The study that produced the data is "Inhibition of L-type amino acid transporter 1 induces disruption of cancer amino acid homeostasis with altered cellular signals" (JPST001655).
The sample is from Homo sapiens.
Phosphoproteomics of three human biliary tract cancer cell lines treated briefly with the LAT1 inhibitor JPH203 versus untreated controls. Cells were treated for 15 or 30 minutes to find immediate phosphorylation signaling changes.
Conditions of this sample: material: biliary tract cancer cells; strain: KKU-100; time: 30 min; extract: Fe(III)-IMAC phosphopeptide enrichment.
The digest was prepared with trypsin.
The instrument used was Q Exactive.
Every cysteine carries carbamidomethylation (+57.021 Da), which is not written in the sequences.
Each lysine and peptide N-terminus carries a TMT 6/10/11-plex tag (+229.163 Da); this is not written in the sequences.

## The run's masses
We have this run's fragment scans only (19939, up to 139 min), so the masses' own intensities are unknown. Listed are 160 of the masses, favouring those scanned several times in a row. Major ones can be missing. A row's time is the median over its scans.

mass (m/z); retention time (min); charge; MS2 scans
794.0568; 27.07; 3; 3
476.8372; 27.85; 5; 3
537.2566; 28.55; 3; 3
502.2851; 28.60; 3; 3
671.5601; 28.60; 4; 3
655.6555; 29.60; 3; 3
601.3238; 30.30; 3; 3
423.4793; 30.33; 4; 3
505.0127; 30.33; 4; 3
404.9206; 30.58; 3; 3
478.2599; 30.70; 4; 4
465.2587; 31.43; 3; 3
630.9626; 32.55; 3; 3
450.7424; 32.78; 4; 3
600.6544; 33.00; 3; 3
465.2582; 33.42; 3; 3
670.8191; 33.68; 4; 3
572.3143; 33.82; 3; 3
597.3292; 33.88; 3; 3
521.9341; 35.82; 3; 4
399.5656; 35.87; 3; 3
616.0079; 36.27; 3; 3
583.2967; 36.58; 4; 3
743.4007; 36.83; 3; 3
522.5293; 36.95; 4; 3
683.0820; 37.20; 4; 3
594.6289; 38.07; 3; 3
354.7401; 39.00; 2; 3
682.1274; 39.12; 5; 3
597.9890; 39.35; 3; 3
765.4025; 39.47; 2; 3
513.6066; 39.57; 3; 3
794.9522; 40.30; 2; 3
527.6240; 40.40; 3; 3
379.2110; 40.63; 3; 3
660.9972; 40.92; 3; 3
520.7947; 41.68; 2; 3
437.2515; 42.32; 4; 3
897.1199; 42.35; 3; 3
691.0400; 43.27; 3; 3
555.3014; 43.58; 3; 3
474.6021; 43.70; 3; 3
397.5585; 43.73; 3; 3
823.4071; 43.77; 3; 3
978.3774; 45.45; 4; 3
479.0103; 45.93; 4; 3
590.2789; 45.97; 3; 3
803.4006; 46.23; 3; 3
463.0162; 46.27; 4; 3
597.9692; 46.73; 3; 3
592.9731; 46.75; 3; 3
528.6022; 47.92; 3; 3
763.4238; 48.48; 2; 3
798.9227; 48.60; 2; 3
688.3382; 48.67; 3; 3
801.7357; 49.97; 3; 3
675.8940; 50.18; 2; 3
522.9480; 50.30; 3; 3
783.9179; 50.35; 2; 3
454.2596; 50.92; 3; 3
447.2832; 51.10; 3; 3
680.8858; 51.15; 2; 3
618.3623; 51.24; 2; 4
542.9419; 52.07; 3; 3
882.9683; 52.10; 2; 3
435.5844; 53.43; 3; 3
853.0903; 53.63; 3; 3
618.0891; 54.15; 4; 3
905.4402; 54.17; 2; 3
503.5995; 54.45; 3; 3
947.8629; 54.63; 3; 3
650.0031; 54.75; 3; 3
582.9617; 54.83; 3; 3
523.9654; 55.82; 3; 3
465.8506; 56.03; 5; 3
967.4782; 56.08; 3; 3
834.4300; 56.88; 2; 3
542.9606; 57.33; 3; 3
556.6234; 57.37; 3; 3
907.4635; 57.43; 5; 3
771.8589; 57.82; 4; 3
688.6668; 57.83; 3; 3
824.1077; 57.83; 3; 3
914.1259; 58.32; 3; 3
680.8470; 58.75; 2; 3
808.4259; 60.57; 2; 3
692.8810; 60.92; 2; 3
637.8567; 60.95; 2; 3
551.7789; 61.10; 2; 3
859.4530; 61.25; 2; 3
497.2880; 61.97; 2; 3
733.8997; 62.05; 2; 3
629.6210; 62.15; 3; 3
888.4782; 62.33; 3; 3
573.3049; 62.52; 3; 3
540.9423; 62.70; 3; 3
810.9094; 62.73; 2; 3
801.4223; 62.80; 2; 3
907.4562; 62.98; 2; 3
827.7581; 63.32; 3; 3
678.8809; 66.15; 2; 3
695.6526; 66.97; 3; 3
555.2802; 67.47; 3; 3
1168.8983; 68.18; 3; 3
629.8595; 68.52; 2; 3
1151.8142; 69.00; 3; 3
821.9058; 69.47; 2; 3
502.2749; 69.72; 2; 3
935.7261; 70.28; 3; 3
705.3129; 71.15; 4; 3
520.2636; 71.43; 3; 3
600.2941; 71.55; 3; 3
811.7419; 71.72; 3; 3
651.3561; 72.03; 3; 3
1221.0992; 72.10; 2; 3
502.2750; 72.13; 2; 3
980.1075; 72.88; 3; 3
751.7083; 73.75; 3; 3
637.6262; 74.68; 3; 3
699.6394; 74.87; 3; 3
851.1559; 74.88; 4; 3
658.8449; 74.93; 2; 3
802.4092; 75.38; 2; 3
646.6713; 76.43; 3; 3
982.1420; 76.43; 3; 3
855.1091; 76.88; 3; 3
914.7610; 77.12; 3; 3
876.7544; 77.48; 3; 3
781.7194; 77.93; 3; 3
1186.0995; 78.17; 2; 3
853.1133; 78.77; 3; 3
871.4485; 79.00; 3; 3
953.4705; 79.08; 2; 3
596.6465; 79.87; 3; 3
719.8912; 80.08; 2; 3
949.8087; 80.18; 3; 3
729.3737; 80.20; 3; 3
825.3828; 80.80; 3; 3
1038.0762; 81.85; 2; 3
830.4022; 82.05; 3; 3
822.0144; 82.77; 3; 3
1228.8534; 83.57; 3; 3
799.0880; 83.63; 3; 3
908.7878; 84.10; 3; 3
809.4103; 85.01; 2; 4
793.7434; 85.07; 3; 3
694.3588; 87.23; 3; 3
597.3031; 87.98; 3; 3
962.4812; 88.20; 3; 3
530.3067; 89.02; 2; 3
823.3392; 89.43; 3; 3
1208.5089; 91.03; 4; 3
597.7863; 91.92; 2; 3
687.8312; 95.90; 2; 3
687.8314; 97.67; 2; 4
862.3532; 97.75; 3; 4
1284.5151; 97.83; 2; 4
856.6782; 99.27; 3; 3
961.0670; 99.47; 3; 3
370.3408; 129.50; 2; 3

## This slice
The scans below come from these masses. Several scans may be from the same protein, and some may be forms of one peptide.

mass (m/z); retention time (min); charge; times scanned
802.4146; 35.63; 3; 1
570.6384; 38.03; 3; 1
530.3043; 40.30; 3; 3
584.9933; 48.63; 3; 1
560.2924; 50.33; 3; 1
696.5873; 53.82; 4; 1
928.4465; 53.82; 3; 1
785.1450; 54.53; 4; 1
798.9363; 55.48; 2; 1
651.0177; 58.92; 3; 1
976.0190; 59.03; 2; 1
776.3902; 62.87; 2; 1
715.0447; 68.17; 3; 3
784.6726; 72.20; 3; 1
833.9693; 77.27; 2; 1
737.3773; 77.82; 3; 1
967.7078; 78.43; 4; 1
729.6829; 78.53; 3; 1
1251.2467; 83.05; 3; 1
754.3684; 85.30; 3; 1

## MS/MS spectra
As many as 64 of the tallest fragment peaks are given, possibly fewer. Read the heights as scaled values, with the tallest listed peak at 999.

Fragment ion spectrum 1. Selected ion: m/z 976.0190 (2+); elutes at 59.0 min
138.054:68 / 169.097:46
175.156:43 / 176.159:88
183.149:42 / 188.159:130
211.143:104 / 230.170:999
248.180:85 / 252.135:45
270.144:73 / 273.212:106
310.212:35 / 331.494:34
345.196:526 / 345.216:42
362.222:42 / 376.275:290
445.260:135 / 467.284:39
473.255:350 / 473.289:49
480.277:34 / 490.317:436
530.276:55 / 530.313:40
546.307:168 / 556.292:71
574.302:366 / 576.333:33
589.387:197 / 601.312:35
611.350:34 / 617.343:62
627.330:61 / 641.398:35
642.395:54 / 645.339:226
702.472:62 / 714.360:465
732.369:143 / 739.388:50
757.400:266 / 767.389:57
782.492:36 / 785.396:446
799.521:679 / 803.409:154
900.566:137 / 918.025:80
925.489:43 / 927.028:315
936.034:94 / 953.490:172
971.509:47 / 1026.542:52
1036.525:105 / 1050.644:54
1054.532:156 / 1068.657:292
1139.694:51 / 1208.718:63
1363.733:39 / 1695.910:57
Call: DQTAS(+79.97)APATPLVNK
P(correct): 0.95
Ions assigned: tag ion 230.170, y5 799.521, b1 345.196, b5-H3PO4 714.360, b6-H3PO4 785.396, y2 490.317, b3 574.302, b2 473.255, prec-H3PO4++ 927.028, y8 1068.657, y1 376.275, b4 645.339, y3 589.387, b8-H3PO4 953.490, a3 546.307, b9-H3PO4 1054.532, y6 900.566, a2 445.260, int PL 211.143, int PAT 270.144, b3-H2O 556.292, y10-H3PO4 1208.718, y4 702.472, a4 617.343, b4-H2O 627.330, y8-H2O 1050.644, y9 1139.694, y2-NH3 473.289, int AP 169.097, int PAT-H2O 252.135, int PL-CO 183.149, b12-H3PO4 1363.733, y5-NH3 782.492, int PLV 310.212, int PATPL 480.277

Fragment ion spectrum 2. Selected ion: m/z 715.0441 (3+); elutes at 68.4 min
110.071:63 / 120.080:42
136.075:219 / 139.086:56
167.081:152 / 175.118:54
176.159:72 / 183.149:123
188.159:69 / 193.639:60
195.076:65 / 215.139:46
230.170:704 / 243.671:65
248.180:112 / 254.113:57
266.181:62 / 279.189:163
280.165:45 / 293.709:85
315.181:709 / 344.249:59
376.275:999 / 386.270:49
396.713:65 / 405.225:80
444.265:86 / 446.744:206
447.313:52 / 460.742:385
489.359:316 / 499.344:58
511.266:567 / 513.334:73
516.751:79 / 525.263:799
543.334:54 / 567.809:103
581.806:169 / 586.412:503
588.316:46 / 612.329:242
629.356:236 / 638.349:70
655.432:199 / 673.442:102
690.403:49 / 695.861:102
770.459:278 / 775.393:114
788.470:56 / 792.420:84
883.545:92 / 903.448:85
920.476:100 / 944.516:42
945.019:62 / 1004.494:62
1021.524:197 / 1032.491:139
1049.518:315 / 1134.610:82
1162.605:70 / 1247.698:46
Call: RNS(+79.97)DLLLLVDT(+79.97)HK isolated at M+1
P(correct): 0.45
Runners-up: anything else, 0.55
Ions assigned: y1 376.275, tag ion 230.170, y6++ 511.266, y6 1021.524, y7++ 567.809, y7 1134.610, y2 513.334, imm H 110.071, y6-NH3 1004.494, b1++ 193.639, b1 386.270, y8 1247.698

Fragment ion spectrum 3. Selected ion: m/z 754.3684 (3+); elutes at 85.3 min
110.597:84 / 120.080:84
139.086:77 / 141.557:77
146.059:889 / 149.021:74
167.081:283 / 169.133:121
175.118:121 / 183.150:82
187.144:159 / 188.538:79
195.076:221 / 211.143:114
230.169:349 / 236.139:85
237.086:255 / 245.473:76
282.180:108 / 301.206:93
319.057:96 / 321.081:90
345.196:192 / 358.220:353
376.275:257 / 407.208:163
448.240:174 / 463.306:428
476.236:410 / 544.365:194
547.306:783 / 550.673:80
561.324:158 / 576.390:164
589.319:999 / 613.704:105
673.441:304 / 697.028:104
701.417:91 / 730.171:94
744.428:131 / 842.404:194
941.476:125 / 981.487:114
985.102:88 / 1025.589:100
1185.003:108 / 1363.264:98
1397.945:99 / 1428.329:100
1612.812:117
Call: DMLPS(+79.97)PEQTLS(+79.97)PLSK
P(correct): 0.85
Runners-up: DMLPS(+79.97)PEQT(+79.97)LSPLSK, 0.10
The fragments leave the site open.
Ions assigned (best match): b3 589.319, y2 463.306, b2 476.236, tag ion 230.169, y4 673.441, y1 376.275, b1 345.196, a2 448.240, y3 576.390, a3 561.324, b7-H3PO4 981.487

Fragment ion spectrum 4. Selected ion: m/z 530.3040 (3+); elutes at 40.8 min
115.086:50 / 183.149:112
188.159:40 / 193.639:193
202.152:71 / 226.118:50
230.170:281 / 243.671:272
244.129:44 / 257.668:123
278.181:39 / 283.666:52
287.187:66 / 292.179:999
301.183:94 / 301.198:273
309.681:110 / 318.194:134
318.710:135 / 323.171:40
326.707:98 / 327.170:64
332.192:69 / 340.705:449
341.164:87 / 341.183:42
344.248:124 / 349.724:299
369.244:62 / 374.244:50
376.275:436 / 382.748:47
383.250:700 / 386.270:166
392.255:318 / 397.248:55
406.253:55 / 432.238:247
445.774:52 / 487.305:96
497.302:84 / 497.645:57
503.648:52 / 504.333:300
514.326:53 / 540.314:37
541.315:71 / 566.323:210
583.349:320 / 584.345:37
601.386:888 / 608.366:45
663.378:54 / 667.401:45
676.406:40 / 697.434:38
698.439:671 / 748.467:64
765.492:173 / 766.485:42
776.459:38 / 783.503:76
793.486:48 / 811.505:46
Call: RQS(+79.97)PLPPQK
P(correct): 0.99
Ions assigned: b3-H3PO4++ 292.179, y3 601.386, y4 698.439, b4-H3PO4++ 340.705, y1 376.275, b3-H3PO4 583.349, y2 504.333, y4++ 349.724, tag ion 230.170, y3++ 301.198, b1++ 193.639, b1 386.270, b2++ 257.668, y2-NH3 487.305, b3++ 341.164, b2-NH3 497.302, prec-H3PO4+++ 497.645, b5-H3PO4++ 397.248, b2 514.326, b6-H3PO4++ 445.774, int PQ 226.118, b5-H3PO4 793.486, int PPQ 323.171

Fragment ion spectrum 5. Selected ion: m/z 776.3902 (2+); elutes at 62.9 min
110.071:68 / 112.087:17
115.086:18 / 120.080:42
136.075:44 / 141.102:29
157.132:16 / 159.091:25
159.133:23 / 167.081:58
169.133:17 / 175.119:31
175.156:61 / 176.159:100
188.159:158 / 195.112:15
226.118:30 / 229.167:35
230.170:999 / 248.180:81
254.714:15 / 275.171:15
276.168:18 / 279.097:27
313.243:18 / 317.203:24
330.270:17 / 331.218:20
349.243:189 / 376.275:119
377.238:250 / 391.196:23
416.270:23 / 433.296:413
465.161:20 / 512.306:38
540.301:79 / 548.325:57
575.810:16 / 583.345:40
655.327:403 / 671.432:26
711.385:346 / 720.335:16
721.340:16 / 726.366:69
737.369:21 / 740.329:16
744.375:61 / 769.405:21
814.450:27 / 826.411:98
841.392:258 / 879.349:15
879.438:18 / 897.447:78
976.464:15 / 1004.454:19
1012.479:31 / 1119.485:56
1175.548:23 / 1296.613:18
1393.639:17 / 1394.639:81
Call: FYDAN(+0.98)YDGK
P(correct): 0.99
Ions assigned: tag ion 230.170, y2 433.296, b3 655.327, y4 711.385, b5 841.392, b1 377.238, a1 349.243, y1 376.275, y5 826.411, b2 540.301, y6 897.447, b4 726.366, y3 548.325, b7 1119.485, imm Y 136.075, imm F 120.080, a2 512.306, y7 1012.479, int YD 279.097, y8 1175.548, y2-NH3 416.270, int YDAN(+0.98) 465.161, b6 1004.454, y6-H2O 879.438, a6 976.464

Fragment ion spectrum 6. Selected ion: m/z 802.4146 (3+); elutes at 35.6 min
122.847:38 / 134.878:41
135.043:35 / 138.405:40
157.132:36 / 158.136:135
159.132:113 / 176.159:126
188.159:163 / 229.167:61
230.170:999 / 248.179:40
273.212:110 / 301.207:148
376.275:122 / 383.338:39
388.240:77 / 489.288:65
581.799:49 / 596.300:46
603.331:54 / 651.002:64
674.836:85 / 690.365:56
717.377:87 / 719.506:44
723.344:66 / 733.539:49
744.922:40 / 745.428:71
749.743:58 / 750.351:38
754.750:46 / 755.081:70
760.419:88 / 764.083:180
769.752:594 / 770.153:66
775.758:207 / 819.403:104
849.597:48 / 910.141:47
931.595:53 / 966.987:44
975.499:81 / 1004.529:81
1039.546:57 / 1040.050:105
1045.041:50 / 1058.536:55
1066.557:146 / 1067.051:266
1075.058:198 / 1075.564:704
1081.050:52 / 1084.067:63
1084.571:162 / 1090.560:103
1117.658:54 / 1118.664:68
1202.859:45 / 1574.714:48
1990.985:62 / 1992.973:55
Call: ASTNSETNRGES(+79.97)EKK
P(correct): 0.98
Ions assigned: tag ion 230.170, prec-H3PO4+++ 769.752, b1 301.207, y1 376.275, a1 273.212, b6 819.403, b2 388.240, y9-H3PO4++ 13C 745.428, y6-H3PO4 13C 1118.664, b12-H3PO4++ 723.344, b3 489.288, b5 690.365, y6-H3PO4 1117.658, b4 603.331, y4-H3PO4 931.595, y2 733.539, b13-H3PO4 1574.714, y9-H3PO4++ 744.922

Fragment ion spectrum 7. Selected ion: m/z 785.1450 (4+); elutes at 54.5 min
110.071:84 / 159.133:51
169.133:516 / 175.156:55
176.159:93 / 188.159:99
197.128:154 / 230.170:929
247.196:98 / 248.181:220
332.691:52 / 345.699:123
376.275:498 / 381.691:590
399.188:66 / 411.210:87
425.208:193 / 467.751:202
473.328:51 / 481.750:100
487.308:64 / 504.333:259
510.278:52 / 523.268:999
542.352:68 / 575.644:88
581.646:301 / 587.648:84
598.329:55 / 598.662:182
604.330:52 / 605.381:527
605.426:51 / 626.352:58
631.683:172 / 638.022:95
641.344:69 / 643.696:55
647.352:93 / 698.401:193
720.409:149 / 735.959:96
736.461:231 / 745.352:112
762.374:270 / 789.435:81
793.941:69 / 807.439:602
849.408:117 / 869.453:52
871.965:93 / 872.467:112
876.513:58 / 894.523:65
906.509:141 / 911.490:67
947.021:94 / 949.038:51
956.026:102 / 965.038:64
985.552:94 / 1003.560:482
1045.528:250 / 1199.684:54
Call: RTCDSIT(+79.97)PSKSS(+79.97)PVPVSDTQK
P(correct): 0.75
Runners-up: RTCDSIT(+79.97)PSKS(+79.97)SPVPVSDTQK, 0.20
The fragments leave the site open.
Ions assigned (best match): b7-H3PO4++ 523.268, tag ion 230.170, y5 807.439, b4++ 381.691, y3 605.381, int PV-CO 169.133, y1 376.275, y7 1003.560, b4 762.374, y2 504.333, b7-H3PO4 1045.528, b5++ 425.208, int PV 197.128, y4 720.409, y6 906.509, b5 849.408, b4-NH3 745.352, b6++ 481.750, y7-H2O 985.552, b3 647.352, y5-H2O 789.435, b10-H3PO4++ 793.941, int PSK 542.352, int PVSD 399.188, y2-NH3 487.308, y9 1199.684, y12+++ 604.330, y14-H3PO4++ 949.038

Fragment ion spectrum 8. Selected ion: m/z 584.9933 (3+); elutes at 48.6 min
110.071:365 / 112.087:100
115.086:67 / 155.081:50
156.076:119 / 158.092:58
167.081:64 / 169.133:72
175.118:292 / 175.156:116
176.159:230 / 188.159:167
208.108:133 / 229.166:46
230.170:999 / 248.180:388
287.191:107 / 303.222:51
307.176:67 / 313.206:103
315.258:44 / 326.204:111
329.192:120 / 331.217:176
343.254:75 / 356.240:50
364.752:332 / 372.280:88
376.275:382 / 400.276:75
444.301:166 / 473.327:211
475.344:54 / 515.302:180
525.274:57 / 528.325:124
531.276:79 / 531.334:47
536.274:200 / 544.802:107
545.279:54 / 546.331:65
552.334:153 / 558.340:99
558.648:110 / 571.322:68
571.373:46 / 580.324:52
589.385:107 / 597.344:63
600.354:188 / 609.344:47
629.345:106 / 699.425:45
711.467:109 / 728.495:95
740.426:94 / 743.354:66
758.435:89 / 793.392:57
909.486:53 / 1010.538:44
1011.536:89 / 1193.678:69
Call: TLSS(+79.97)PTEPVKR
P(correct): 0.98
Ions assigned: tag ion 230.170, y4++ 364.752, y1 175.118, b4-H3PO4 600.354, b1 331.217, b2 444.301, prec-H3PO4+++ 552.334, y7++ 528.325, y4-NH3 711.467, imm R-NH3 112.087, y4 728.495, y1-NH3 158.092, a1 303.222, y4-NH3++ 356.240, b3 531.334

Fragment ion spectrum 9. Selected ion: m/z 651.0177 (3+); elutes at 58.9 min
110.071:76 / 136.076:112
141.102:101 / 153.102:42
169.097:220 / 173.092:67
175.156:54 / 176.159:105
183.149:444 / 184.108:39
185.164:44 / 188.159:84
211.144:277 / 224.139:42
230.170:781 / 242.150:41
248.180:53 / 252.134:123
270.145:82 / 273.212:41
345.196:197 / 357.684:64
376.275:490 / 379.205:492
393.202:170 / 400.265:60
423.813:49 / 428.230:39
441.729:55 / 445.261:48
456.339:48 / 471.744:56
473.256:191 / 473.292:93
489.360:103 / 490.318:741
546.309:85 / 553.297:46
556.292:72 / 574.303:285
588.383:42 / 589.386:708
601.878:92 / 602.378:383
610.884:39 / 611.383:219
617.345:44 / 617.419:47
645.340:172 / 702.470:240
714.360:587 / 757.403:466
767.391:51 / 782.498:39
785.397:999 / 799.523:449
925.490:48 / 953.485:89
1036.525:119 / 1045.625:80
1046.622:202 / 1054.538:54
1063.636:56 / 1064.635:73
Same neutral mass as scan 1, at another charge and at about the same time. Shared peaks include scan 1's b2, b3, b4, y1, y2, y3, y4 and y5.
Call: DQTAS(+79.97)APATPLVNK
P(correct): 0.99
Ions assigned: b6-H3PO4 785.397, tag ion 230.170, y2 490.318, y3 589.386, b5-H3PO4 714.360, y1 376.275, y5 799.523, int PL-CO 183.149, b3 574.303, int PL 211.144, y4 702.470, int AP 169.097, b1 345.196, b2 473.256, b4 645.340, int PAT-H2O 252.134, int AP-CO 141.102, y2-NH3 473.292, b8-H3PO4 953.485, a3 546.309, int PAT 270.145, b3-H2O 556.292, int TA 173.092, y5++ 400.265, b9-H3PO4 1054.538, a2 445.261, a4 617.345, y5-NH3 782.498

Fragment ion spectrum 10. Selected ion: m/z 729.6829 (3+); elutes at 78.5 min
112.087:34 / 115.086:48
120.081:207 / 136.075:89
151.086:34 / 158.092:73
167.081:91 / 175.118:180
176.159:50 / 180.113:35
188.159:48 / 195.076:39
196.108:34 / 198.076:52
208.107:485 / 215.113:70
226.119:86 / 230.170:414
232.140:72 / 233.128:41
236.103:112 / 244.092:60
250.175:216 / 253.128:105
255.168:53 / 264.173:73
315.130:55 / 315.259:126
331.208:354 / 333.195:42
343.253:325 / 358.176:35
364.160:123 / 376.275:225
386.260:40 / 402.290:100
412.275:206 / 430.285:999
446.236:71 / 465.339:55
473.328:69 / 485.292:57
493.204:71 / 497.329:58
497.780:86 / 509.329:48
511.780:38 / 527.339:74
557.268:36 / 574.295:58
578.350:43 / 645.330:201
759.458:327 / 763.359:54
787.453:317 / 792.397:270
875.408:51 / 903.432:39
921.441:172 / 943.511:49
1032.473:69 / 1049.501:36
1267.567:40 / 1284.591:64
Call: LSPPYSS(+79.97)PQEFAQDVGR
P(correct): 0.80
Runners-up: LSPPYS(+79.97)SPQEFAQDVGR, 0.20
The fragments leave the site open.
Ions assigned (best match): b2 430.285, tag ion 230.170, y3 331.208, a5 759.458, b1 343.253, b5 787.453, y7 792.397, imm F 120.081, b2-H2O 412.275, y6 645.330, y1 175.118, y8 921.441, a1 315.259, a2 402.290, imm Y 136.075, int PQ 226.119, b3 527.339, y1-NH3 158.092, y2 232.140, y4 446.236, y2-NH3 215.113, y9-NH3 1032.473, int QD 244.092, y5 574.295, int AQD 315.130, b7-H3PO4 943.511, b3-H2O 509.329, y8-H2O 903.432, y9 1049.501, y5-NH3 557.268, int PPY 358.176, imm R-NH3 112.087

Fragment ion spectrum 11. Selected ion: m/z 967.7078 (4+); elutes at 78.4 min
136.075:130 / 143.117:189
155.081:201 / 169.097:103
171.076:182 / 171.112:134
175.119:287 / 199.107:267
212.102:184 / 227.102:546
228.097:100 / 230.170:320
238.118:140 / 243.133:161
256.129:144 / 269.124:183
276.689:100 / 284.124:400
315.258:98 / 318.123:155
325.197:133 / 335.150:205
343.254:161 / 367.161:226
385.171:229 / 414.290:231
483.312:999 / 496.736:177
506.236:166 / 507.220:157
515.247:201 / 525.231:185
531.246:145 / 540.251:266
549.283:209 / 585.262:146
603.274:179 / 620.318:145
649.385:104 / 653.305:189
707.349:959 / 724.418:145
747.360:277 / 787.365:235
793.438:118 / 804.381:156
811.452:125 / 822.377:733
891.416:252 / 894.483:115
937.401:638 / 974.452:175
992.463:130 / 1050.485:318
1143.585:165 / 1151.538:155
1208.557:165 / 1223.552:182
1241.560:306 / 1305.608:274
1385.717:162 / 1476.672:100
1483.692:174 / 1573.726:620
Call: LAS(+79.97)PSGSTSSGLEVVAPEGTSAPGGGPGTLDDSATICR
P(correct): 0.99
Ions assigned: b3-H3PO4 483.312, y6 707.349, y7 822.377, y8 937.401, y16 1573.726, int PE 227.102, int PEG 284.124, tag ion 230.170, y9 1050.485, b11 1241.560, y1 175.119, b5-H2O 747.360, y12 1305.608, int PE-CO 199.107, b7-H2O 891.416, y16++ 787.365, b2 414.290, int PEGT 385.171, y4 549.283, y2 335.150, int PG 155.081, y12++ 653.305, int GL-CO 143.117, int PGG 212.102, int PGGG 269.124, b11-H2O 1223.552, b13 1483.692, b11-H3PO4 1143.585, y11 1208.557, b13-H3PO4 1385.717, b1 343.254, int LE 243.133, b6-H2O 804.381, y10 1151.538, y2-NH3 318.123, y5 620.318, b6-H3PO4 724.418, int SAP 256.129, int SAP-H2O 238.118, int GL 171.112, b8-H2O 992.463, b7-H3PO4 811.452, int AP 169.097, y15 1476.672, a1 315.258

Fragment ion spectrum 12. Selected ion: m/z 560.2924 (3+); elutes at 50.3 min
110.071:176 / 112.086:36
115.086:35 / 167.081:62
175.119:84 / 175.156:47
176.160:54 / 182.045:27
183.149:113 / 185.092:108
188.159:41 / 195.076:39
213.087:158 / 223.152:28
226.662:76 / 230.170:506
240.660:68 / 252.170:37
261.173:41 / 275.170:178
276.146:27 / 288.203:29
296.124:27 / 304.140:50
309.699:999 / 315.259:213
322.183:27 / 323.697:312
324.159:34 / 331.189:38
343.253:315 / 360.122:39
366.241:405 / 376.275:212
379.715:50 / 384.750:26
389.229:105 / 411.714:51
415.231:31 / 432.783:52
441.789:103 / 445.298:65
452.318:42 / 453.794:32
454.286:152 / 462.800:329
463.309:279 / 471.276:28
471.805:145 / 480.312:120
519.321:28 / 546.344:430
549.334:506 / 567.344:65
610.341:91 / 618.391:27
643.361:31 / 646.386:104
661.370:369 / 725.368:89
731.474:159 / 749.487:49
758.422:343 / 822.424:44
Call: IHS(+79.97)PIPDM(+15.99)SK
P(correct): 0.99
Ions assigned: b3-H3PO4 549.334, tag ion 230.170, y3-CH4SO 546.344, y4-CH4SO 661.370, y5-CH4SO 758.422, b1 343.253, b4-H3PO4++ 323.697, y2 463.309, a1 315.259, y1 376.275, b3-H3PO4++ 275.170, imm H 110.071, b2 480.312, b4-H3PO4 646.386, y3 610.341, y4 725.368, b2++ 240.660, y2-H2O 445.298, y5++ 411.714, y5-CH4SO++ 379.715, y5 822.424, a2 452.318, int PDM(+15.99) 360.122, b3++ 324.159, y2-H2O++ 223.152

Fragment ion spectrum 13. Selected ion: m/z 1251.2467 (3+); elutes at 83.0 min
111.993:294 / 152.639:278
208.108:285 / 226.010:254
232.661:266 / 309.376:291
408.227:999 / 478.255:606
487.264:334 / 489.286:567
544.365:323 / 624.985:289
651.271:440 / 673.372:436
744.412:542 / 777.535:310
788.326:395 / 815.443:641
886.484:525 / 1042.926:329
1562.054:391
Call: STAPSAAASASASAAASS(+79.97)PAGGGAEALELLEHCGVCR
P(correct): 0.30
Runners-up: STAPSAAASASAS(+79.97)AAASSPAGGGAEALELLEHCGVCR, 0.10; STAPSAAASASASAAAS(+79.97)SPAGGGAEALELLEHCGVCR, 0.10; STAPSAAASAS(+79.97)ASAAASSPAGGGAEALELLEHCGVCR, 0.10; anything else, 0.40
The fragments leave the site open.
Ions assigned (best match): b7 815.443, b3 489.286, b6 744.412, b8 886.484, y5 651.271, b5 673.372, y6 788.326

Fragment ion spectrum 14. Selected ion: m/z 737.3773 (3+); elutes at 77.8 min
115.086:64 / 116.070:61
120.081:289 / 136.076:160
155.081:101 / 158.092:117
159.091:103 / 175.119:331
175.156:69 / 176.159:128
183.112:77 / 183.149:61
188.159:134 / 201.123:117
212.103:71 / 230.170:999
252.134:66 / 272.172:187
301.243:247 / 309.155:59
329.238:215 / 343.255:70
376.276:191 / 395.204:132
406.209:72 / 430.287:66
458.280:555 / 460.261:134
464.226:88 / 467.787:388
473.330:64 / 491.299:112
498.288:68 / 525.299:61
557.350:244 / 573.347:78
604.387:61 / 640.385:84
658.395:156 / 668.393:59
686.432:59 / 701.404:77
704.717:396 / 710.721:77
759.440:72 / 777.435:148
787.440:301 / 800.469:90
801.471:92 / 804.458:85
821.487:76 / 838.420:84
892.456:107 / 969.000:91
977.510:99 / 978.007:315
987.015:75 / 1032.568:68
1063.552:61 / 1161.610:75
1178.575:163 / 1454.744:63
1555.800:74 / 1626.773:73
Call: VEVTEFEDIKS(+79.97)GYR
P(correct): 0.99
Ions assigned: tag ion 230.170, b2 458.280, prec-H3PO4+++ 704.717, y6-H3PO4++ 467.787, y1 175.119, b5 787.440, imm F 120.081, a1 301.243, b3 557.350, b1 329.238, b8 1178.575, imm Y 136.076, b4 658.395, y3 395.204, int VT 201.123, y1-NH3 158.092, y13-H3PO4++ 892.456, y4-H3PO4 464.226, b4-H2O 640.385, int VT-H2O 183.112, y5-H3PO4 821.487, y11-H3PO4 1555.800, a5 759.440, a2 430.287, y10-H3PO4 1454.744, b7 1063.552, y7-H3PO4++ 525.299

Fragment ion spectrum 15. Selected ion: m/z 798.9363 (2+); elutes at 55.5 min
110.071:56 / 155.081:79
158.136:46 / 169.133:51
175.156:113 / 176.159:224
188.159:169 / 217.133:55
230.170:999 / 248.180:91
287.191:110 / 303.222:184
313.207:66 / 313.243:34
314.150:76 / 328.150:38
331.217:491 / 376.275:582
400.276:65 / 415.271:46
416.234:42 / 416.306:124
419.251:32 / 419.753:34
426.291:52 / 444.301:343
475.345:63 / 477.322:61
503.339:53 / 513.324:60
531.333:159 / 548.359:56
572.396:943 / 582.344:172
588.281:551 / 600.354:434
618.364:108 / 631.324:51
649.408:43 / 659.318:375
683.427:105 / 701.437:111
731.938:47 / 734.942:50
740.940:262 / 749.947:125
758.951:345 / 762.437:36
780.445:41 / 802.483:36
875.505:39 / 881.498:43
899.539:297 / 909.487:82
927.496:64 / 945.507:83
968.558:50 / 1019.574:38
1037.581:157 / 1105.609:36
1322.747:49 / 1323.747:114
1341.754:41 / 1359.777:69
Compared with scan 8, this peptide measures about 156.10 Da lighter. Shared peaks include scan 8's b1, b2 and b3. Moved by the same mass: that scan's y4 to 572.396 (y3 here).
Call: TLSS(+79.97)PTEPVK
P(correct): 0.99
Ions assigned: tag ion 230.170, y3 572.396, y1 376.275, b1 331.217, b4-H3PO4 600.354, b2 444.301, y6 899.539, a1 303.222, b3 531.333, prec-H3PO4++ 749.947, a2 416.306, y4 701.437, y4-H2O 683.427, b7-H3PO4 927.496, y2 475.345, b3-H2O 513.324, a3 503.339, b2-H2O 426.291, y7-H3PO4 968.558, int PTE 328.150, y5 802.483

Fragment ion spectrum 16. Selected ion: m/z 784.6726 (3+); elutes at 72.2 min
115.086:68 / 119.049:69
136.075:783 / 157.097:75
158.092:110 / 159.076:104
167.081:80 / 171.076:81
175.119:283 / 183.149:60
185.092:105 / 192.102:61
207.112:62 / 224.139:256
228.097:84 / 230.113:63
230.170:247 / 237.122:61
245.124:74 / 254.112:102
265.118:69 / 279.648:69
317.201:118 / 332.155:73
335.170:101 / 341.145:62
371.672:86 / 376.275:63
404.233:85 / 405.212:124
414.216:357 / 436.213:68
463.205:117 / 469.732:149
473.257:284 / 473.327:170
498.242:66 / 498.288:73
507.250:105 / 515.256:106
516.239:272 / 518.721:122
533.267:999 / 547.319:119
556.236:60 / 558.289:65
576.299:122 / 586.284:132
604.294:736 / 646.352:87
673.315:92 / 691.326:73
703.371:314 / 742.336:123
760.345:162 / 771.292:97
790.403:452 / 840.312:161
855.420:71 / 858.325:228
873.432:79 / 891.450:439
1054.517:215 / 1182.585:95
Call: SSS(+79.97)MSS(+79.97)LTGAYTSGIPSSSR
P(correct): 0.70
Runners-up: SSS(+79.97)MSSLT(+79.97)GAYTSGIPSSSR, 0.15; SSS(+79.97)MS(+79.97)SLTGAYTSGIPSSSR, 0.05
The fragments leave the site open.
Ions assigned (best match): y5 533.267, imm Y 136.075, b4-H3PO4 604.294, y8 790.403, y9 891.450, y7 703.371, b3-H3PO4 473.257, y1 175.119, y5-NH3 516.239, tag ion 230.170, b6-H3PO4 858.325, y10 1054.517, b1 317.201, y1-NH3 158.092, y5-H2O 515.256, int PS 185.092, int TG 159.076, b5-H2O 771.292, y6 646.352, b2 404.233, int PS-H2O 167.081, y9-H2O 873.432, int PS-CO 157.097, y2-NH3 245.124, y3-NH3 332.155, b5-H3PO4 691.326, int YT 265.118, y4 436.213, int TGA 230.113, int YT-CO 237.122

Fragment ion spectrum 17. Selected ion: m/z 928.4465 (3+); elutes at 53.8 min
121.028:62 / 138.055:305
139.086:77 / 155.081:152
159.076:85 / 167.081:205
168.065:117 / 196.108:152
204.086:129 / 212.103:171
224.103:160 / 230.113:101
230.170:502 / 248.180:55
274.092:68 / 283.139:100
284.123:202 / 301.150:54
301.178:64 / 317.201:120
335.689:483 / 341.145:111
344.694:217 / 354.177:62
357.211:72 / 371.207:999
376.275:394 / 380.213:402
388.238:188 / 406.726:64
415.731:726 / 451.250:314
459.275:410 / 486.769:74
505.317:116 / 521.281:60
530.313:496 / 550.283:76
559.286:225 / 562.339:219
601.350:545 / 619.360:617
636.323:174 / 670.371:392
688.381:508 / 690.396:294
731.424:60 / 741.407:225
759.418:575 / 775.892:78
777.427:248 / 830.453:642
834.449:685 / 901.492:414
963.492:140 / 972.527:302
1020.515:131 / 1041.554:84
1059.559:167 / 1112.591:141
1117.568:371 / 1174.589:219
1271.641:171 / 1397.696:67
Call: SAAAASAAAASAASGS(+79.97)PGPGEGSAGGEK
P(correct): 0.65
Runners-up: SAAAASAAAASAAS(+79.97)GSPGPGEGSAGGEK, 0.25; SAAAASAAAAS(+79.97)AASGSPGPGEGSAGGEK, 0.05
The fragments leave the site open.
Ions assigned (best match): y7 834.449, b8 830.453, y4 619.360, b7 759.418, b5 601.350, b6 688.381, tag ion 230.170, b4 530.313, b9 901.492, b3 459.275, y6-H2O++ 380.213, y1 376.275, b6-H2O 670.371, y10 1117.568, b10 972.527, y5 690.396, y6 777.427, y10++ 559.286, b7-H2O 741.407, y3 562.339, y11 1174.589, int PGE 284.123, b2 388.238, y12++ 636.323, int GPG 212.103, y12 1271.641, b11 1059.559, int PG 155.081, b12-H2O 1112.591, y8 963.492, y9 1020.515, b1 317.201, y2 505.317, int GPGE 341.145, int AAS 230.113, int AS 159.076, b11-H2O 1041.554, y10-H2O++ 550.283, y4-H2O++ 301.178, a7 731.424, int AAAS 301.150

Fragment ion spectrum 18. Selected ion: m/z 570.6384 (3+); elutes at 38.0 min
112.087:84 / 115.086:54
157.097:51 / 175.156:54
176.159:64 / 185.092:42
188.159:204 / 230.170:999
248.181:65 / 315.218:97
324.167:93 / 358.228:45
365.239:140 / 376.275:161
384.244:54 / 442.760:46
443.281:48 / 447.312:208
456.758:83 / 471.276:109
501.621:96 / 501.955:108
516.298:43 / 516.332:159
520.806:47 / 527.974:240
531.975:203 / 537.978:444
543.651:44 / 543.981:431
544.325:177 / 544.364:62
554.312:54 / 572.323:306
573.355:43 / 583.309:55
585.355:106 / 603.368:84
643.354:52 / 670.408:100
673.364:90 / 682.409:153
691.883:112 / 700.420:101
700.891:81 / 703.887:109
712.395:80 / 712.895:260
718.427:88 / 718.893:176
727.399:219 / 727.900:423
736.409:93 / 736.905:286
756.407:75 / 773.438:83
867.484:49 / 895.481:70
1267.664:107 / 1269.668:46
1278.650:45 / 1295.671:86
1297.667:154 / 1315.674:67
Call: PGSTPSRPSS(+79.97)AK
P(correct): 0.95
Runners-up: PGSTPSRPS(+79.97)SAK, 0.05
The fragments leave the site open.
Ions assigned (best match): tag ion 230.170, prec-H3PO4+++ 537.978, b4 572.323, y2 447.312, a4 544.325, y1 376.275, y3-H3PO4 516.332, b3 471.276, y5-H3PO4 700.420, imm R-NH3 112.087, y4-H3PO4 603.368, b7++ 456.758, b6 756.407, b7-NH3 895.481, b10-H3PO4++ 583.309, b2 384.244, b4-H2O 554.312, y11-H3PO4++ 643.354, a3 443.281, y8-H3PO4++ 520.806

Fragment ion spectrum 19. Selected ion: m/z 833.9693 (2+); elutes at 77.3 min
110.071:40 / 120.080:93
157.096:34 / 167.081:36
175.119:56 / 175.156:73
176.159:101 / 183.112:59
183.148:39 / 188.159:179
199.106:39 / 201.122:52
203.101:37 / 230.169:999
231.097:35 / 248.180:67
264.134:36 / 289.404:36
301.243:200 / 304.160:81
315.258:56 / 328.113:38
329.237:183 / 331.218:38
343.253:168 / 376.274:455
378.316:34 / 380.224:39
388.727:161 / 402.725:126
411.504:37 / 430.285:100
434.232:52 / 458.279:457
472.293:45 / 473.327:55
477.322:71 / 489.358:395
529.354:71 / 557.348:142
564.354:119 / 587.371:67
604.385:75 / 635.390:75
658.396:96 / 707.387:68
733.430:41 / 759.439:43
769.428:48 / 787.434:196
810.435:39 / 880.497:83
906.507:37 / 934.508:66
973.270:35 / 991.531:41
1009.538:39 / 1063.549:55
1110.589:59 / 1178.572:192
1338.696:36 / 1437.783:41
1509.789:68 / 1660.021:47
Against scan 14, the neutral mass is about 543.19 Da lighter. The peaks in common include scan 14's b1, b2, b3, b4, b5, b7 and b8.
Call: VEVTEFEDIK
P(correct): 0.99
Ions assigned: tag ion 230.169, b2 458.279, y1 376.274, y2 489.358, a1 301.243, b5 787.434, b8 1178.572, b1 329.237, b3 557.348, a2 430.285, b4 658.396, imm F 120.080, y5 880.497, y3 604.385, a3 529.354, b6 934.508, y7 1110.589, int VT-H2O 183.112, b7 1063.549, int VT 201.122, b5-H2O 769.428, a5 759.439, y6-H2O 991.531, y4 733.430, y6 1009.538, a6 906.507, int TE-CO 203.101, y9 1338.696, int TE 231.097

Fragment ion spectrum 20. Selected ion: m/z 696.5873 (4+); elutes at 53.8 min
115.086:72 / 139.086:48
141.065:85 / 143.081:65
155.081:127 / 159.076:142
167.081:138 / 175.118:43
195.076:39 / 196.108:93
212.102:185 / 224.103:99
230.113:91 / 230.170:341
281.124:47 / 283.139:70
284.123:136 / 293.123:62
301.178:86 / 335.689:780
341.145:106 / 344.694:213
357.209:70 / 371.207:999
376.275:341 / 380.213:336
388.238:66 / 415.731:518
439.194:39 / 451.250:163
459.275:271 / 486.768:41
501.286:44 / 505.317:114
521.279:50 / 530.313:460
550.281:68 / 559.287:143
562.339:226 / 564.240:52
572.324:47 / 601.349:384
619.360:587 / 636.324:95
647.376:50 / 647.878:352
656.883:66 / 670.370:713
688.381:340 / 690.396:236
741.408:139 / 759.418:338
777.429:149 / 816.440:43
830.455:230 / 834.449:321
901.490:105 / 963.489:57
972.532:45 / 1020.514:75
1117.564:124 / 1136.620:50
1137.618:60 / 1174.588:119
Call: SAAAASAAAAS(+79.97)AASGSPGPGEGSAGGEK
P(correct): 0.75
Runners-up: SAAAASAAAASAASGS(+79.97)PGPGEGSAGGEK, 0.15; SAAAASAAAASAAS(+79.97)GSPGPGEGSAGGEK, 0.05
The fragments leave the site open.
Ions assigned (best match): b6-H2O 670.370, y4 619.360, b4 530.313, b5 601.349, y1 376.275, tag ion 230.170, b6 688.381, b7 759.418, y6-H2O++ 380.213, y7 834.449, b3 459.275, y5 690.396, b8 830.455, y3 562.339, int GPG 212.102, y6 777.429, y10++ 559.287, int AS 159.076, b7-H2O 741.408, int PGE 284.123, int PG 155.081, y10 1117.564, y11 1174.588, y2 505.317, int GPGE 341.145, b9 901.490, y12++ 636.324, int AAS 230.113, y4-H2O++ 301.178, int AS-H2O 141.065, y9 1020.514, int AA-CO 115.086, y10-H2O++ 550.281, b2 388.238, int AA 143.081, y8 963.489, b10 972.532, y7-H2O 816.440

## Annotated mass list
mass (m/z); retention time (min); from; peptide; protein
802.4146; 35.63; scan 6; ASTNSETNRGES(+79.97)EKK; MBP
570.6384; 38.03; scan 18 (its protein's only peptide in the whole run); PGSTPSRPSS(+79.97)AK (site uncertain); MAPRE2 (rests on one peptide)
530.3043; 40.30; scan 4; RQS(+79.97)PLPPQK; SET
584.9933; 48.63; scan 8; TLSS(+79.97)PTEPVKR; PSMB10
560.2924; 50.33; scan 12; IHS(+79.97)PIPDM(+15.99)SK; ZCCHC8
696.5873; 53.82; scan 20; SAAAASAAAAS(+79.97)AASGSPGPGEGSAGGEK (site uncertain); TRIM28
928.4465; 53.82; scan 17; SAAAASAAAASAASGS(+79.97)PGPGEGSAGGEK (site uncertain); TRIM28
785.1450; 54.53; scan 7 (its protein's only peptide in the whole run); RTCDSIT(+79.97)PSKSS(+79.97)PVPVSDTQK (site uncertain); NOL8 (rests on one peptide)
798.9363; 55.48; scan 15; TLSS(+79.97)PTEPVK; PSMB10
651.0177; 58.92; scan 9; DQTAS(+79.97)APATPLVNK; COBLL1
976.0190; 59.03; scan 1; DQTAS(+79.97)APATPLVNK; COBLL1
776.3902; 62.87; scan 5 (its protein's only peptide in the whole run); FYDAN(+0.98)YDGK; MAPRE2 (rests on one peptide)
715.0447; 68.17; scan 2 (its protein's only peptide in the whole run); RNS(+79.97)DLLLLVDT(+79.97)HK isolated at M+1 (only a guess); GOLM2, if the peptide is right (rests on one peptide)
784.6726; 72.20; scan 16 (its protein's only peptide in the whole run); SSS(+79.97)MSS(+79.97)LTGAYTSGIPSSSR (site uncertain); POM121C (rests on one peptide)
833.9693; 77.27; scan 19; VEVTEFEDIK; SET (or a close relative)
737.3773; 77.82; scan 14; VEVTEFEDIKS(+79.97)GYR; SET (or a close relative)
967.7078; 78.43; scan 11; LAS(+79.97)PSGSTSSGLEVVAPEGTSAPGGGPGTLDDSATICR; TRIM28
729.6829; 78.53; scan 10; LSPPYSS(+79.97)PQEFAQDVGR (site uncertain); TRIM28
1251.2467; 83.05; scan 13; STAPSAAASASASAAASS(+79.97)PAGGGAEALELLEHCGVCR (only a guess); TRIM28, if the peptide is right
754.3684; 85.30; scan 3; DMLPS(+79.97)PEQTLS(+79.97)PLSK (site uncertain); COBLL1

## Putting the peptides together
- Scans 1, 3 and 9: 2 peptides of Cordon-bleu protein-like 1 (COBLL1, Q53SF7). These scans cover residues 252-265 and 907-921 of its 1128 residues.
- Scans 4, 14 and 19: 3 peptides of Protein SET (SET, Q01105). These scans cover residues 5-13 and 123-136 of its 290 residues. 2 of the peptides could also come from a close relative.
- Scans 5 and 18: 2 peptides of Microtubule-associated protein RP/EB family member 2 (MAPRE2, Q15555). These scans cover residues 157-165 and 214-225 of its 327 residues.
- Scans 8 and 15: 2 peptides of Proteasome subunit beta type-10 (PSMB10, P40306). These scans cover residues 227-237 of its 273 residues.
- Scans 10, 11, 17 and 20: 3 peptides of Transcription intermediary factor 1-beta (TRIM28, Q13263). These scans cover residues 4-31, 592-629 and 751-767 of its 835 residues. Scan 13 may belong here too.